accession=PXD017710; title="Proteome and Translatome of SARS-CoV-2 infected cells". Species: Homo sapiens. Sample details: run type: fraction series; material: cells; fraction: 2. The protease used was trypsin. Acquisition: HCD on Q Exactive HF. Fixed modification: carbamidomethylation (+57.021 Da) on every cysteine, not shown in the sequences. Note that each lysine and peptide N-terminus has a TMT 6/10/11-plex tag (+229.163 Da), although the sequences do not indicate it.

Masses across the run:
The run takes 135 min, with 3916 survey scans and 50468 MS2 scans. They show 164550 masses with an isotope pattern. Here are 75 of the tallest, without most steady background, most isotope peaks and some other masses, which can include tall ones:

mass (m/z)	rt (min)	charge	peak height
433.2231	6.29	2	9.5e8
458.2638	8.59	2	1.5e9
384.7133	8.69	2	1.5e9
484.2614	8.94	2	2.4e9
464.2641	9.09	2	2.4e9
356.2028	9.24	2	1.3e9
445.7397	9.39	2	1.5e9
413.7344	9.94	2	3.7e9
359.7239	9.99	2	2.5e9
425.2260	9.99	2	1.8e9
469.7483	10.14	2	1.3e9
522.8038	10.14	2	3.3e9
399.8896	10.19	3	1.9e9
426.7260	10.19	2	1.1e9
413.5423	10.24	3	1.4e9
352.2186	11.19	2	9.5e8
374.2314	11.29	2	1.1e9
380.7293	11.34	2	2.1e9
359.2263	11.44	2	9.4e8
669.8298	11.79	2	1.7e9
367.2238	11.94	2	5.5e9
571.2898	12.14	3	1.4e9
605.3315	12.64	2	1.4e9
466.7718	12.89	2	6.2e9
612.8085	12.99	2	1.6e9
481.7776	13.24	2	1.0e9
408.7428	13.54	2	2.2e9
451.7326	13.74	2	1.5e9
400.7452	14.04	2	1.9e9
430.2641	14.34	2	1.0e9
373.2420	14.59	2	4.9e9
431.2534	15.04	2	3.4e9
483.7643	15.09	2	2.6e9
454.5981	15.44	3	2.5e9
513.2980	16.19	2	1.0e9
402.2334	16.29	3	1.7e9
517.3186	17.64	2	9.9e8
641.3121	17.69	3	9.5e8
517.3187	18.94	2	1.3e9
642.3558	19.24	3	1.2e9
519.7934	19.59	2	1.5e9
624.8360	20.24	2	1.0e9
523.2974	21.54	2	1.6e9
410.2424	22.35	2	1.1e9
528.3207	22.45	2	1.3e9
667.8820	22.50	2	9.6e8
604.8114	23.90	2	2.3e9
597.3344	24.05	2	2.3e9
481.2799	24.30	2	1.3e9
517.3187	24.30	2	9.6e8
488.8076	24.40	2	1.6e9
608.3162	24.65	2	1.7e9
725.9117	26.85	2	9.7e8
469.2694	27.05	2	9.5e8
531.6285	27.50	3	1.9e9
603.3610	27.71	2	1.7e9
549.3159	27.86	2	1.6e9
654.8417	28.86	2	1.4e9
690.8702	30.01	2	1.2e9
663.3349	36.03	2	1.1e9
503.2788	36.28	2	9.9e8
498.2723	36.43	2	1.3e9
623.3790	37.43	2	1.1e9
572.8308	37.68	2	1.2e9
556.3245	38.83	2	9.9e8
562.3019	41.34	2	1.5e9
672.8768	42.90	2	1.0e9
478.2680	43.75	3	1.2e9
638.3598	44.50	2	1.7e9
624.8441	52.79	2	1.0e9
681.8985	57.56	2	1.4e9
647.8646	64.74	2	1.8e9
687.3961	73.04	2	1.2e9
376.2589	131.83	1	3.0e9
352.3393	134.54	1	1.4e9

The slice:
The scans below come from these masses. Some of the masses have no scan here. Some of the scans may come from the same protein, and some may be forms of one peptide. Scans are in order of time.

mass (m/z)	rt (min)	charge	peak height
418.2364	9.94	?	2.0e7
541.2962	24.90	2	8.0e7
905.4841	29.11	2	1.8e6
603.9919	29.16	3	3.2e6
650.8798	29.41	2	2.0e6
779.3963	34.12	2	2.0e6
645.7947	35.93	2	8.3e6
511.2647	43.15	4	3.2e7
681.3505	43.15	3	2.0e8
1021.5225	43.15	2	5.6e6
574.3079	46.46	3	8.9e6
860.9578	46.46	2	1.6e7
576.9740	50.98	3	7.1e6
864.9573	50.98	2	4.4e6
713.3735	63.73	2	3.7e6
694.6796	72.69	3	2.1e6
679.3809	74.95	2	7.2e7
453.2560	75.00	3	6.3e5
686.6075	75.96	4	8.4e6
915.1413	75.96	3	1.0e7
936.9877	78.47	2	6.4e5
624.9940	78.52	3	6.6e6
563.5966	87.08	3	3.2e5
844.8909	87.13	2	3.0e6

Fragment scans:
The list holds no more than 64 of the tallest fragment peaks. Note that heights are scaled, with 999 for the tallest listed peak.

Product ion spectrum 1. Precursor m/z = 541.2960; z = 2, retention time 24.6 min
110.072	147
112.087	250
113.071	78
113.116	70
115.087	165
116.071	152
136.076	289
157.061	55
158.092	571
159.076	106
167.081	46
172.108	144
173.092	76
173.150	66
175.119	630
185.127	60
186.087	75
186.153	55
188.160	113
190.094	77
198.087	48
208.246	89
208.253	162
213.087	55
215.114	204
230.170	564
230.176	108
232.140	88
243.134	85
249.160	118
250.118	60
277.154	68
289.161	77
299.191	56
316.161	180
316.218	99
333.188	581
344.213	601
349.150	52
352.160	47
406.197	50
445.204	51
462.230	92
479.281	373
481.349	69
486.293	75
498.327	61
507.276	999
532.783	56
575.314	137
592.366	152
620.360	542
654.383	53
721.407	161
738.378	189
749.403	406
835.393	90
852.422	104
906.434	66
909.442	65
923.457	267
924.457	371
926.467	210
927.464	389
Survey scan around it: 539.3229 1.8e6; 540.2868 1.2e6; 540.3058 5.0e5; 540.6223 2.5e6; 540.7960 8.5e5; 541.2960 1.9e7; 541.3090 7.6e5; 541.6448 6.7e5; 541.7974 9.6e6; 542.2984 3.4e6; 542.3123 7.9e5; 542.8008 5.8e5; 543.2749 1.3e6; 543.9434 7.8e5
Match: NYLETGR
Assignment confidence: very strong
Labelled peaks:
112.087 → Imm-R-NH3
136.076 → Imm-Y
158.092 → y1-NH3
159.076 → internal TG
175.119 → y1
215.114 → y2-NH3
230.170 → whole tag
232.140 → y2
243.134 → internal LE
249.160 → internal YL-CO
277.154 → internal YL
316.161 → y3-NH3
316.218 → a1
333.188 → y3
344.213 → b1
406.197 → internal YLE
445.204 → y4-NH3
462.230 → y4
479.281 → a2
507.276 → b2
532.783 → parent-NH3^2
575.314 → y5
592.366 → a3
620.360 → b3
721.407 → a4
738.378 → y6
749.403 → b4

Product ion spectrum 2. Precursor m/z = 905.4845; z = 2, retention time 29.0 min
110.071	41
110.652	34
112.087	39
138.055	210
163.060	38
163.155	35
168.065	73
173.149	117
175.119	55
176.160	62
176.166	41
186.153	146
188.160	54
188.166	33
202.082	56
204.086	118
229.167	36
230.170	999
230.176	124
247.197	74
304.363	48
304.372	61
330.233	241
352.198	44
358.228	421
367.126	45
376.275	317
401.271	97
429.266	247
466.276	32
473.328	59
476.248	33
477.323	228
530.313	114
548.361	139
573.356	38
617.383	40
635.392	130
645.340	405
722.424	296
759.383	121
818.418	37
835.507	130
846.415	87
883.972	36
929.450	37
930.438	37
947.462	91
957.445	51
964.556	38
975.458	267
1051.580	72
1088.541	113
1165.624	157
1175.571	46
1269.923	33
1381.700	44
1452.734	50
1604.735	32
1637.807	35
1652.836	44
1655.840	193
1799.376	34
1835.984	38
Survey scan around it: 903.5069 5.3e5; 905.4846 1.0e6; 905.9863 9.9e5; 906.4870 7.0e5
Match: QATDNSEISSATK
Assignment confidence: very strong
Labelled peaks:
202.082 → internal NS
230.170 → whole tag
330.233 → a1
358.228 → b1
376.275 → y1
401.271 → a2
429.266 → b2
477.323 → y2
530.313 → b3
548.361 → y3
617.383 → y4-H2O
635.392 → y4
645.340 → b4
722.424 → y5
759.383 → b5
818.418 → a6
835.507 → y6
846.415 → b6
947.462 → a7
957.445 → b7-H2O
964.556 → y7
975.458 → b7
1051.580 → y8
1088.541 → b8
1165.624 → y9
1175.571 → b9
1381.700 → y11
1452.734 → y12

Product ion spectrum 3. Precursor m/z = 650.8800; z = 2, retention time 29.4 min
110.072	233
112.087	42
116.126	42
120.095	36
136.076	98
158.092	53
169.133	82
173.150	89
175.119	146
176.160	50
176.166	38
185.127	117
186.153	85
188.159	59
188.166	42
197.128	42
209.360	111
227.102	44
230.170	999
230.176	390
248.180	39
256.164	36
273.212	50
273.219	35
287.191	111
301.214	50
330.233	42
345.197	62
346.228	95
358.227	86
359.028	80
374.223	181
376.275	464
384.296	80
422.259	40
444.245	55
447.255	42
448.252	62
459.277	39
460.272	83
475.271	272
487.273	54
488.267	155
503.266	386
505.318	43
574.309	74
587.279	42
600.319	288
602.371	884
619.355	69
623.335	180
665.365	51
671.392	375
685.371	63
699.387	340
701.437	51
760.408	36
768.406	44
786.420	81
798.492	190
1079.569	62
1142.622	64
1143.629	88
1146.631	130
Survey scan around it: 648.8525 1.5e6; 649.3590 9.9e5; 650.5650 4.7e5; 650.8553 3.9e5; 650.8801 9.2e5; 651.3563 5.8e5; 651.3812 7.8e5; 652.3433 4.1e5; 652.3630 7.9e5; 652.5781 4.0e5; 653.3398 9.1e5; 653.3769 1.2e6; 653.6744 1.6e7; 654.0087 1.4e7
Match: GSEPVPEK
Assignment confidence: very strong
Labelled peaks:
230.170 → whole tag
287.191 → b1
346.228 → a2
374.223 → b2
376.275 → y1
475.271 → a3
503.266 → b3
505.318 → y2
600.319 → b4
602.371 → y3
671.392 → a5
699.387 → b5
701.437 → y4
798.492 → y5

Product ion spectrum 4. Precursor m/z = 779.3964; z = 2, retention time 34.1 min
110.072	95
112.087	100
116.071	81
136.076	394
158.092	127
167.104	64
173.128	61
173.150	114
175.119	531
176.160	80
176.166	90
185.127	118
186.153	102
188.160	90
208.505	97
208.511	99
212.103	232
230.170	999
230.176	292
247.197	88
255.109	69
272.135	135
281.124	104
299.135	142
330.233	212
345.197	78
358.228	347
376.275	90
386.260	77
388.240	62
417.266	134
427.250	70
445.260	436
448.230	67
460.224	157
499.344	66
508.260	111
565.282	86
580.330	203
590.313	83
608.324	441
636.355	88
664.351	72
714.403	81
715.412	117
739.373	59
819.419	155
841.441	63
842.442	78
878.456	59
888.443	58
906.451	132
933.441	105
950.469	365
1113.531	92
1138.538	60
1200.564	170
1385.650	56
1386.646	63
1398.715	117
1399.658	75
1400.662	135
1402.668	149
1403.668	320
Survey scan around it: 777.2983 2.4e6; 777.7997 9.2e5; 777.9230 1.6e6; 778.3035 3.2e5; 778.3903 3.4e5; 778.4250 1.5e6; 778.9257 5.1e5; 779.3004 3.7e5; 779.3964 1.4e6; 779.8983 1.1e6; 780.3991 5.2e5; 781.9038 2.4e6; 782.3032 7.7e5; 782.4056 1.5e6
Match: QSYPNSYSLNR
Assignment confidence: very strong
Labelled peaks:
112.087 → Imm-R-NH3
136.076 → Imm-Y
158.092 → y1-NH3
175.119 → y1
212.103 → internal PN
230.170 → whole tag
272.135 → y2-NH3
281.124 → internal PNS-H2O
299.135 → internal PNS
330.233 → a1
358.228 → b1
417.266 → a2
427.250 → b2-H2O
445.260 → b2
580.330 → a3
590.313 → b3-H2O
608.324 → b3
739.373 → y6
819.419 → b5
878.456 → a6
888.443 → b6-H2O
906.451 → b6
933.441 → y8-NH3
950.469 → y8
1113.531 → y9
1138.538 → b8-H2O
1200.564 → y10

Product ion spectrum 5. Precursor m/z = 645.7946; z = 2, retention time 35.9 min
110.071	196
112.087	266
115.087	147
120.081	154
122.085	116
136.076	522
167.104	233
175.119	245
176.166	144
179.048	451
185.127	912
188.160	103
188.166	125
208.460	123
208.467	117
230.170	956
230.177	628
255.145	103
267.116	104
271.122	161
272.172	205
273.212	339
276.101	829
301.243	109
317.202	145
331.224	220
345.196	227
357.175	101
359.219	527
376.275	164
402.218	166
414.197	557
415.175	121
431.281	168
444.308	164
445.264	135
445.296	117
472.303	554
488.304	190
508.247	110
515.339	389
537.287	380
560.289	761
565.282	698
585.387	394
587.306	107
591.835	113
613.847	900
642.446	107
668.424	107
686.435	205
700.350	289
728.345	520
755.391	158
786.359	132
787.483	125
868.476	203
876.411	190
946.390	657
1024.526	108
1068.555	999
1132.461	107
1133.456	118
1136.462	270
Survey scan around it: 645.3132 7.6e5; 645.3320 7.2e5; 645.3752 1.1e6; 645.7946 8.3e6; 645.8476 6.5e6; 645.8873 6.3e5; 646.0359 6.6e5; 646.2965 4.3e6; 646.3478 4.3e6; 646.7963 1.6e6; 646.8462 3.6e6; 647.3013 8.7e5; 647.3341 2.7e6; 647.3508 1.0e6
Match: DGYYMRPC
Assignment confidence: very strong
Labelled peaks:
112.087 → Imm-R-NH3
136.076 → Imm-Y
179.048 → y1
230.170 → whole tag
276.101 → y2
317.202 → a1
345.196 → b1
402.218 → b2
415.175 → y3-NH3
508.247 → b6^2
537.287 → a3
565.282 → b3
700.350 → a4
728.345 → b4
946.390 → y7

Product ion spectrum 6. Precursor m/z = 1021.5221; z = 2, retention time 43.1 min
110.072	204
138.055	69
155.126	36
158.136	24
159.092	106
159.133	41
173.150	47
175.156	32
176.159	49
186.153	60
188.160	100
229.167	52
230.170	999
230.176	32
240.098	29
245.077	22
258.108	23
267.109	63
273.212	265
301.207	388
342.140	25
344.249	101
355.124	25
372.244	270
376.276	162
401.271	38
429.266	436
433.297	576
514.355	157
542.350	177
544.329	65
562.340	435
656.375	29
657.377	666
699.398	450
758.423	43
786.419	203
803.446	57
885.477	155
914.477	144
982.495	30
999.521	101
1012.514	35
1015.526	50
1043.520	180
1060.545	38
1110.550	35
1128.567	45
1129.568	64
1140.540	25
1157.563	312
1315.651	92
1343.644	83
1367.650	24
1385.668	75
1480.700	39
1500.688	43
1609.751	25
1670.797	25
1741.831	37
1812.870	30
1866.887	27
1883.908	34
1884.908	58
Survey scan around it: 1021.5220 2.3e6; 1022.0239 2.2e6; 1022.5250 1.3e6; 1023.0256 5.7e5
Match: AAGIDEQENWHEGK
Assignment confidence: very strong
Labelled peaks:
110.072 → Imm-H
159.092 → Imm-W
230.170 → whole tag
240.098 → internal EQ-H2O
245.077 → internal DE
258.108 → internal EQ
267.109 → internal HE
273.212 → a1
301.207 → b1
344.249 → a2
372.244 → b2
376.276 → y1
401.271 → a3
429.266 → b3
433.297 → y2
514.355 → a4
542.350 → b4
544.329 → y3-H2O
562.340 → y3
657.377 → b5
699.398 → y4
758.423 → a6
786.419 → b6
885.477 → y5
914.477 → b7
982.495 → y6-NH3
999.521 → y6
1012.514 → parent-H2O^2
1015.526 → a8
1043.520 → b8
1110.550 → y7-H2O
1128.567 → y7
1129.568 → a9
1140.540 → b9-NH3
1157.563 → b9
1315.651 → a10
1343.644 → b10
1367.650 → y9-H2O
1385.668 → y9
1480.700 → b11
1500.688 → y10
1609.751 → b12
1670.797 → y12
1741.831 → y13

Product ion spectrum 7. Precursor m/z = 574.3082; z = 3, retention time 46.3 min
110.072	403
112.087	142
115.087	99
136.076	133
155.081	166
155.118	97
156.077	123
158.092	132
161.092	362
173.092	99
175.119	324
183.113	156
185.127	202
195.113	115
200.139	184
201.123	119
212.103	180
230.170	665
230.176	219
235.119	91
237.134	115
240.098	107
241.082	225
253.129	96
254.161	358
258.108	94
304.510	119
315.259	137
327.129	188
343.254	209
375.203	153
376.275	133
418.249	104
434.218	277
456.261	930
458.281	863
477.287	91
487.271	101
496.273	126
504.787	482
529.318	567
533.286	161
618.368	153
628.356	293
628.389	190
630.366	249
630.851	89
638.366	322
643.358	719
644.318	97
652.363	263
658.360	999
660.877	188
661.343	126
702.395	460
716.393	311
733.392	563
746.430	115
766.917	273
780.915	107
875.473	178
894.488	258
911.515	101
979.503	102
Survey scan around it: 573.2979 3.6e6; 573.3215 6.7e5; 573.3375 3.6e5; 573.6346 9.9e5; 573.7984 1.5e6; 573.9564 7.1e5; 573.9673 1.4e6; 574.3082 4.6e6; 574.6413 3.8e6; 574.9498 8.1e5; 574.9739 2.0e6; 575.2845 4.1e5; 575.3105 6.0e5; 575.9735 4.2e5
Match: LDAEPRPPPTQEAA
Assignment confidence: very strong
Labelled peaks:
112.087 → Imm-R-NH3
161.092 → y2
195.113 → internal PP
230.170 → whole tag
240.098 → internal QE-H2O
254.161 → internal PR
258.108 → internal QE
315.259 → a1
343.254 → b1
456.261 → b6^2
458.281 → b2
496.273 → b7-NH3^2
504.787 → b7^2
529.318 → b3
630.366 → a4
643.358 → b10-H2O^2
652.363 → b10^2
658.360 → b4
716.393 → b11^2
780.915 → b12^2
894.488 → b6-NH3
911.515 → b6

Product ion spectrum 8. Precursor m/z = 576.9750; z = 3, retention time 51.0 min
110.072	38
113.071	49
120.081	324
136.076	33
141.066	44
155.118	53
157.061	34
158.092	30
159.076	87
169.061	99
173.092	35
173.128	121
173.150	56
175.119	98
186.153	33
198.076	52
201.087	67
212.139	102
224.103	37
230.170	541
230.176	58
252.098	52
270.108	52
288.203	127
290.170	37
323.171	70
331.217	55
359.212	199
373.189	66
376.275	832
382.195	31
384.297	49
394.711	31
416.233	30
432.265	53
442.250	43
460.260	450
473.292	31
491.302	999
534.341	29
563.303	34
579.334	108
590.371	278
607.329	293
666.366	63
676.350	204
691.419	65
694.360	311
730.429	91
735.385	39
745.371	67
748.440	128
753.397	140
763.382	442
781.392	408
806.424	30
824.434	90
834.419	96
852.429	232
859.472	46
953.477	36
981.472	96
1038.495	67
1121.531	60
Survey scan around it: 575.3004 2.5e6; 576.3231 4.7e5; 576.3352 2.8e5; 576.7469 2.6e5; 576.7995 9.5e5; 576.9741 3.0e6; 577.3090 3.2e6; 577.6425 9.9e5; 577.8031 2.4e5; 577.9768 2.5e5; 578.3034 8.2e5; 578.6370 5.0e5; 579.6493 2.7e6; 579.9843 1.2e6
Match: ETFSSAEGTVDK
Assignment confidence: very strong
Labelled peaks:
120.081 → Imm-F
141.066 → internal SA-H2O
159.076 → internal SA
173.092 → internal AE-CO
201.087 → internal AE
230.170 → whole tag
331.217 → a1
359.212 → b1
376.275 → y1
432.265 → a2
442.250 → b2-H2O
460.260 → b2
473.292 → y2-H2O
491.302 → y2
579.334 → a3
590.371 → y3
607.329 → b3
666.366 → a4
676.350 → b4-H2O
691.419 → y4
694.360 → b4
730.429 → y5-H2O
748.440 → y5
753.397 → a5
763.382 → b5-H2O
781.392 → b5
824.434 → a6
834.419 → b6-H2O
852.429 → b6
859.472 → y6-H2O
953.477 → a7
981.472 → b7
1038.495 → b8
1121.531 → b9-H2O

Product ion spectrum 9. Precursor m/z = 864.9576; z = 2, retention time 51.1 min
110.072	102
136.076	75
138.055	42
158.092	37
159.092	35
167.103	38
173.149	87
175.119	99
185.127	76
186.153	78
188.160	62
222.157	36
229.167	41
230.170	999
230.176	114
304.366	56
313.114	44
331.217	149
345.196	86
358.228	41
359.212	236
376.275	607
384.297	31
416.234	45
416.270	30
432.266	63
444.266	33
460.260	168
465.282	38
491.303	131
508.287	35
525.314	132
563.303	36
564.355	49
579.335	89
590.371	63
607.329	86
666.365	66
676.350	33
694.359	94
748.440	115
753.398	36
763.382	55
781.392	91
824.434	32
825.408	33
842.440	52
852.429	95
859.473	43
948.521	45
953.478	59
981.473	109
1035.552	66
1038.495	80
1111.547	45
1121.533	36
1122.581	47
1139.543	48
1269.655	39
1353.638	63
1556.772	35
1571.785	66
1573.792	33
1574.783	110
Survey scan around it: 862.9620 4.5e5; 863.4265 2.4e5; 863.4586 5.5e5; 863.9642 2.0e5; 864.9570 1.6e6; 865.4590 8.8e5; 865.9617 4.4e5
The same neutral mass as scan 8, at another charge and at about the same time. Recurring here: scan 8's b5, b6, b7, b8, y1, y2, y3 and y5.
Match: ETFSSAEGTVDK
Assignment confidence: very strong
Labelled peaks:
230.170 → whole tag
331.217 → a1
359.212 → b1
376.275 → y1
432.266 → a2
460.260 → b2
491.303 → y2
579.335 → a3
590.371 → y3
607.329 → b3
666.365 → a4
676.350 → b4-H2O
694.359 → b4
748.440 → y5
753.398 → a5
763.382 → b5-H2O
781.392 → b5
824.434 → a6
852.429 → b6
859.473 → y6-H2O
948.521 → y7
953.478 → a7
981.473 → b7
1035.552 → y8
1038.495 → b8
1111.547 → a9
1121.533 → b9-H2O
1122.581 → y9
1139.543 → b9
1269.655 → y10
1353.638 → b11

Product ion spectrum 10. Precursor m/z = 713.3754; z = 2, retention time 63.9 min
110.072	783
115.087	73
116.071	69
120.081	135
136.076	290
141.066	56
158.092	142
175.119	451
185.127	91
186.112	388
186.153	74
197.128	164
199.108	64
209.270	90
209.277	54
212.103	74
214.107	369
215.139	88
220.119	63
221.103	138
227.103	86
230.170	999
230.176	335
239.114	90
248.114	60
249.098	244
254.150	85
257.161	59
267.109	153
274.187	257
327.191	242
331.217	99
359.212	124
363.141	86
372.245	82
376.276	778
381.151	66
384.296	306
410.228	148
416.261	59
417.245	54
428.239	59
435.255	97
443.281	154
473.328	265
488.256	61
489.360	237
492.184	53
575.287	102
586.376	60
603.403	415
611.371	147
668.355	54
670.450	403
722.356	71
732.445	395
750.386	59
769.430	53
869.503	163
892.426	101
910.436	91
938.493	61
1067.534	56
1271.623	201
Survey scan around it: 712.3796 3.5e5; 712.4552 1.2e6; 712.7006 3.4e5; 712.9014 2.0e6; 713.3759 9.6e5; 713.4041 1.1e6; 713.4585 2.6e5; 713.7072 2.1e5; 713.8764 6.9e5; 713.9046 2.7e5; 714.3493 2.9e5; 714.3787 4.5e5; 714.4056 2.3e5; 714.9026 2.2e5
Match: EESFTSLEVR
Assignment confidence: very strong
Labelled peaks:
120.081 → Imm-F
158.092 → y1-NH3
175.119 → y1
230.170 → whole tag
257.161 → y2-NH3
274.187 → y2
331.217 → a1
359.212 → b1
488.256 → b2
575.287 → b3
722.356 → b4
892.426 → b6-H2O
910.436 → b6
938.493 → y8
1067.534 → y9

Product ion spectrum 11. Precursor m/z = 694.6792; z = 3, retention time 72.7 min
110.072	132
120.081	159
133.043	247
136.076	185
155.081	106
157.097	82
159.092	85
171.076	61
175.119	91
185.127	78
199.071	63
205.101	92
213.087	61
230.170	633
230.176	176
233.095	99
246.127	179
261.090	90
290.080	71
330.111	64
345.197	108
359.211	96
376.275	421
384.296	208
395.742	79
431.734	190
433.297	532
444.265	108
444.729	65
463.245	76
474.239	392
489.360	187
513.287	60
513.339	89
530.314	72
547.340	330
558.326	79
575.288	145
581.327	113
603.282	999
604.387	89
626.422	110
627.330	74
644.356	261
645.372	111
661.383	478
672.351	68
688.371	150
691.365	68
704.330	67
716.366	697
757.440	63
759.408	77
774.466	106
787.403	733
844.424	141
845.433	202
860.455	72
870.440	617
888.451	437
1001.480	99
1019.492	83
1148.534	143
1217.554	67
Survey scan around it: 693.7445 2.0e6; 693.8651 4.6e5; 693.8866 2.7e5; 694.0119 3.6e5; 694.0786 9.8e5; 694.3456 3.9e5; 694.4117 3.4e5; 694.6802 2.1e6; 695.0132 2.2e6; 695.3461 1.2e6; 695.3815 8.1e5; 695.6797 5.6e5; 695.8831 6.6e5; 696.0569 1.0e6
Match: EDEIATMECINNGK
Assignment confidence: very strong
Labelled peaks:
133.043 → Imm-C(cam)
185.127 → internal IA
205.101 → internal TM-CO
230.170 → whole tag
233.095 → internal TM
261.090 → internal ME
290.080 → internal EC
359.211 → b1
376.275 → y1
433.297 → y2
474.239 → b2
530.314 → y3-NH3
547.340 → y3
575.288 → a3
603.282 → b3
644.356 → y4-NH3
661.383 → y4
688.371 → a4
716.366 → b4
757.440 → y5-NH3
759.408 → a5
774.466 → y5
787.403 → b5
860.455 → a6
870.440 → b6-H2O
888.451 → b6
1001.480 → b7-H2O
1019.492 → b7
1148.534 → b8

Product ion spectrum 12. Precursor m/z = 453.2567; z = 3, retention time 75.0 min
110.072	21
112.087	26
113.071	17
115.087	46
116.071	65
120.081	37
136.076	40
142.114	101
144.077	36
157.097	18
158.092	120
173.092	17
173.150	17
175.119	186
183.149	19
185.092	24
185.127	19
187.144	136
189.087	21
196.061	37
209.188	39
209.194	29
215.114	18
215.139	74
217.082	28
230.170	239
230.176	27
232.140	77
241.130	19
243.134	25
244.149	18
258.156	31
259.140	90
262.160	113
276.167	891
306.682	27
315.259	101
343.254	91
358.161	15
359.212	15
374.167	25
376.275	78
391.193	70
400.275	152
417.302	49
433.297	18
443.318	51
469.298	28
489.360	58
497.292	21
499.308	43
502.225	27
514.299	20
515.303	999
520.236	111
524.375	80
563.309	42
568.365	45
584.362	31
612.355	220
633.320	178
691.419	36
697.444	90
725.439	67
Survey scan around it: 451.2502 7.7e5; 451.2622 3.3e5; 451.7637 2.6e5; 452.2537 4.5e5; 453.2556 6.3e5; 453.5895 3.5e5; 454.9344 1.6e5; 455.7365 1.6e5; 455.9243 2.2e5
Match: IGDPLLEDTR
Assignment confidence: very strong
Labelled peaks:
112.087 → Imm-R-NH3
158.092 → y1-NH3
175.119 → y1
189.087 → internal DT-CO
215.139 → internal LE-CO
217.082 → internal DT
230.170 → whole tag
243.134 → internal LE
258.156 → y2-H2O
259.140 → y2-NH3
276.167 → y2
315.259 → a1
343.254 → b1
358.161 → internal LED
374.167 → y3-NH3
391.193 → y3
400.275 → b2
497.292 → b3-H2O
502.225 → y4-H2O
515.303 → b3
520.236 → y4
584.362 → a4
612.355 → b4
633.320 → y5
697.444 → a5
725.439 → b5

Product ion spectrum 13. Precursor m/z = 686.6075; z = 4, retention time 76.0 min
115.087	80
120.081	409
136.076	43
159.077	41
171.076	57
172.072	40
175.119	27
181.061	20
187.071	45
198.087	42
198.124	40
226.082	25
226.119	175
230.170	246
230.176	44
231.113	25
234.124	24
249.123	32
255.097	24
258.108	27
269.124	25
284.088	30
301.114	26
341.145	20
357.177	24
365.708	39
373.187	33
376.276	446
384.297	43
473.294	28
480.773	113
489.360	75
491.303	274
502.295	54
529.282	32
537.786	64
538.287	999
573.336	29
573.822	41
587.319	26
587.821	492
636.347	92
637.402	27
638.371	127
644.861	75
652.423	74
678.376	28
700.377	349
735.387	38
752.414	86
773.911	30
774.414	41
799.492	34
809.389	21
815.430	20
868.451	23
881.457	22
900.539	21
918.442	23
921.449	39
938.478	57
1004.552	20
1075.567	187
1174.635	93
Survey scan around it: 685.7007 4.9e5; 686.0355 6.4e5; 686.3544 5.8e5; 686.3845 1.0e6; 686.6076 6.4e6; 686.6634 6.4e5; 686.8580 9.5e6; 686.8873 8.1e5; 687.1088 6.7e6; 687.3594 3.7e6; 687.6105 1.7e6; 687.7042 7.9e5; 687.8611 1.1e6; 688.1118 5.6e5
Match: EKEDDVPQFTSAGENFDK
Assignment confidence: very strong
Labelled peaks:
120.081 → Imm-F
159.077 → internal SA
187.071 → internal GE
198.124 → internal PQ-CO
226.119 → internal PQ
230.170 → whole tag
231.113 → internal FT-H2O
249.123 → internal FT
258.108 → internal AGE
301.114 → internal GEN
373.187 → internal PQF
376.276 → y1
473.294 → y2-H2O
480.773 → b4^2
491.303 → y2
529.282 → b5-H2O^2
538.287 → b5^2
587.821 → b6^2
636.347 → b7^2
638.371 → y3
700.377 → b8^2
735.387 → y4-NH3
752.414 → y4
773.911 → b9^2
774.414 → b9^2 iso1
815.430 → b10-H2O^2
881.457 → y5
921.449 → y6-NH3
938.478 → y6
1075.567 → b5
1174.635 → b6

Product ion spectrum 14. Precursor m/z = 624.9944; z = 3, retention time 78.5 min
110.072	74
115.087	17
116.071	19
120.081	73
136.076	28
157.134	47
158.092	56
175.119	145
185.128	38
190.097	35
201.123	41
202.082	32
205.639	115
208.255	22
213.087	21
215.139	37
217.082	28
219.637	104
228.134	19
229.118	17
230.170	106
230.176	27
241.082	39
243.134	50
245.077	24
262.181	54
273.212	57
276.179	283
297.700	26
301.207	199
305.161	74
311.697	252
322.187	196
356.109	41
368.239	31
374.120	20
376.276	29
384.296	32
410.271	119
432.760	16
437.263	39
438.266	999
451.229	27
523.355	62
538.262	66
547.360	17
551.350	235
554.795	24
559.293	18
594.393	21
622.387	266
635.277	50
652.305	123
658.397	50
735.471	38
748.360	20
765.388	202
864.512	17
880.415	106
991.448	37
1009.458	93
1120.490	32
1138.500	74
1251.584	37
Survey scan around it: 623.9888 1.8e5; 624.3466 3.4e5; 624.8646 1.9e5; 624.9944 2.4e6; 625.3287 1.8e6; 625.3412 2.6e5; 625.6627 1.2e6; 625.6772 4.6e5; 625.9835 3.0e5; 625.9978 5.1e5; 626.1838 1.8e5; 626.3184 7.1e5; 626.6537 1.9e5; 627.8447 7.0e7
Match: AHLALEEDLNSEFR
Assignment confidence: very strong
Labelled peaks:
110.072 → Imm-H
120.081 → Imm-F
157.134 → internal LA-CO
158.092 → y1-NH3
175.119 → y1
185.128 → internal LA
201.123 → internal DL-CO
202.082 → internal NS
215.139 → internal LE-CO
217.082 → internal SE
219.637 → b2^2
228.134 → internal LN
229.118 → internal DL
230.170 → whole tag
243.134 → internal LE
245.077 → internal ED
273.212 → a1
276.179 → b3^2
301.207 → b1
305.161 → y2-NH3
311.697 → b4^2
322.187 → y2
356.109 → internal EED-H2O
368.239 → b5^2
374.120 → internal EED
410.271 → a2
432.760 → b6^2
438.266 → b2
451.229 → y3
523.355 → a3
538.262 → y4
551.350 → b3
554.795 → b8^2
594.393 → a4
622.387 → b4
635.277 → y5-NH3
652.305 → y5
735.471 → b5
748.360 → y6-NH3
765.388 → y6
864.512 → b6
880.415 → y7
991.448 → y8-H2O
1009.458 → y8
1120.490 → y9-H2O
1138.500 → y9
1251.584 → y10

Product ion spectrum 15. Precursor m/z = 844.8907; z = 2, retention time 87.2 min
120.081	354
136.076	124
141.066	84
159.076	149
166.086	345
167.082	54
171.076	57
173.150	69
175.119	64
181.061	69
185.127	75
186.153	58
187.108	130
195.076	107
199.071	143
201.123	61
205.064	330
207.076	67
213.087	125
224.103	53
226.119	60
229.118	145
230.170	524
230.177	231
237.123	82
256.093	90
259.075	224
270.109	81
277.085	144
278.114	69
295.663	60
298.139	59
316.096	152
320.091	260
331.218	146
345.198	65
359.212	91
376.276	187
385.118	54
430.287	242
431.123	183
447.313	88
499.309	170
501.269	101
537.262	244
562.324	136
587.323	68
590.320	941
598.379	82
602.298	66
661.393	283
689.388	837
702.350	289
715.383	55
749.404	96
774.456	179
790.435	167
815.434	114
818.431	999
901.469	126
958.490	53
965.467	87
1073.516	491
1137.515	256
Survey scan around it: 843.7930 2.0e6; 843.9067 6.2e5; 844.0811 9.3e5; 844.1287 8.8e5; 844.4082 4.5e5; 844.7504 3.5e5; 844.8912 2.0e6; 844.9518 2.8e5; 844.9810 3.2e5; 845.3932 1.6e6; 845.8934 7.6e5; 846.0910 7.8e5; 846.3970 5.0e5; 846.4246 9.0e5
Match: TVCVEM(ox)GDVESAF
Assignment confidence: very strong
Labelled peaks:
120.081 → Imm-F
166.086 → y1
230.170 → whole tag
237.123 → y2
320.091 → internal M(ox)GD
331.218 → b1
430.287 → b2
562.324 → a3
590.320 → b3
661.393 → a4
689.388 → b4
790.435 → a5
818.431 → b5
901.469 → b6-CH4SO
958.490 → b7-CH4SO
965.467 → b6
1073.516 → b8-CH4SO
1137.515 → b8

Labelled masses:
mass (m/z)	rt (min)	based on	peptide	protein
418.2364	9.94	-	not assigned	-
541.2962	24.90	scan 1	NYLETGR	SLC35B2
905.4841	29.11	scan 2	QATDNSEISSATK	ATRX
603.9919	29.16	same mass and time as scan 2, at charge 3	QATDNSEISSATK	ATRX
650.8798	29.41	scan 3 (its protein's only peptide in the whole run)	GSEPVPEK	SMAP2 (rests on one peptide)
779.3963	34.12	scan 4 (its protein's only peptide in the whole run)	QSYPNSYSLNR	SLC35E1 (rests on one peptide)
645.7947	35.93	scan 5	DGYYMRPC	ALDH9A1
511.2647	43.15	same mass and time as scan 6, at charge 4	AAGIDEQENWHEGK	LAP3
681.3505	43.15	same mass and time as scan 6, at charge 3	AAGIDEQENWHEGK	LAP3
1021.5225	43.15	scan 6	AAGIDEQENWHEGK	LAP3
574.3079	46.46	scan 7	LDAEPRPPPTQEAA	FARSA
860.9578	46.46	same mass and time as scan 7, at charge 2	LDAEPRPPPTQEAA	FARSA
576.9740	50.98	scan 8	ETFSSAEGTVDK	ATRX
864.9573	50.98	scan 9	ETFSSAEGTVDK	ATRX
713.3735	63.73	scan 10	EESFTSLEVR	ATRX
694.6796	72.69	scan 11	EDEIATMECINNGK	ALDH9A1
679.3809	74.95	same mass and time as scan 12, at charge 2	IGDPLLEDTR	ALDH9A1
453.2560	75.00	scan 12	IGDPLLEDTR	ALDH9A1
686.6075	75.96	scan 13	EKEDDVPQFTSAGENFDK	LAP3
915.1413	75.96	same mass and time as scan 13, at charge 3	EKEDDVPQFTSAGENFDK	LAP3
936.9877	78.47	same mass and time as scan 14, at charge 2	AHLALEEDLNSEFR	ATRX
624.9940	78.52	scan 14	AHLALEEDLNSEFR	ATRX
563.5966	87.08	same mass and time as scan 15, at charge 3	TVCVEM(ox)GDVESAF	ALDH9A1
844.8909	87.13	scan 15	TVCVEM(ox)GDVESAF	ALDH9A1

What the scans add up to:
- Scans 2, 8, 9, 10 and 14: 4 peptides of Transcriptional regulator ATRX (ATRX, P46100). These scans cover residues 376-388, 405-418, 886-897 and 928-937 of its 2492 residues.
- Scans 5, 11, 12 and 15: 4 peptides of 4-trimethylaminobutyraldehyde dehydrogenase (ALDH9A1, P49189). These scans cover residues 88-101, 317-326, 369-376 and 482-494 of its 494 residues.
- Scans 6 and 13: 2 peptides of Cytosol aminopeptidase (LAP3, P28838). These scans cover residues 44-61 and 105-118 of its 519 residues.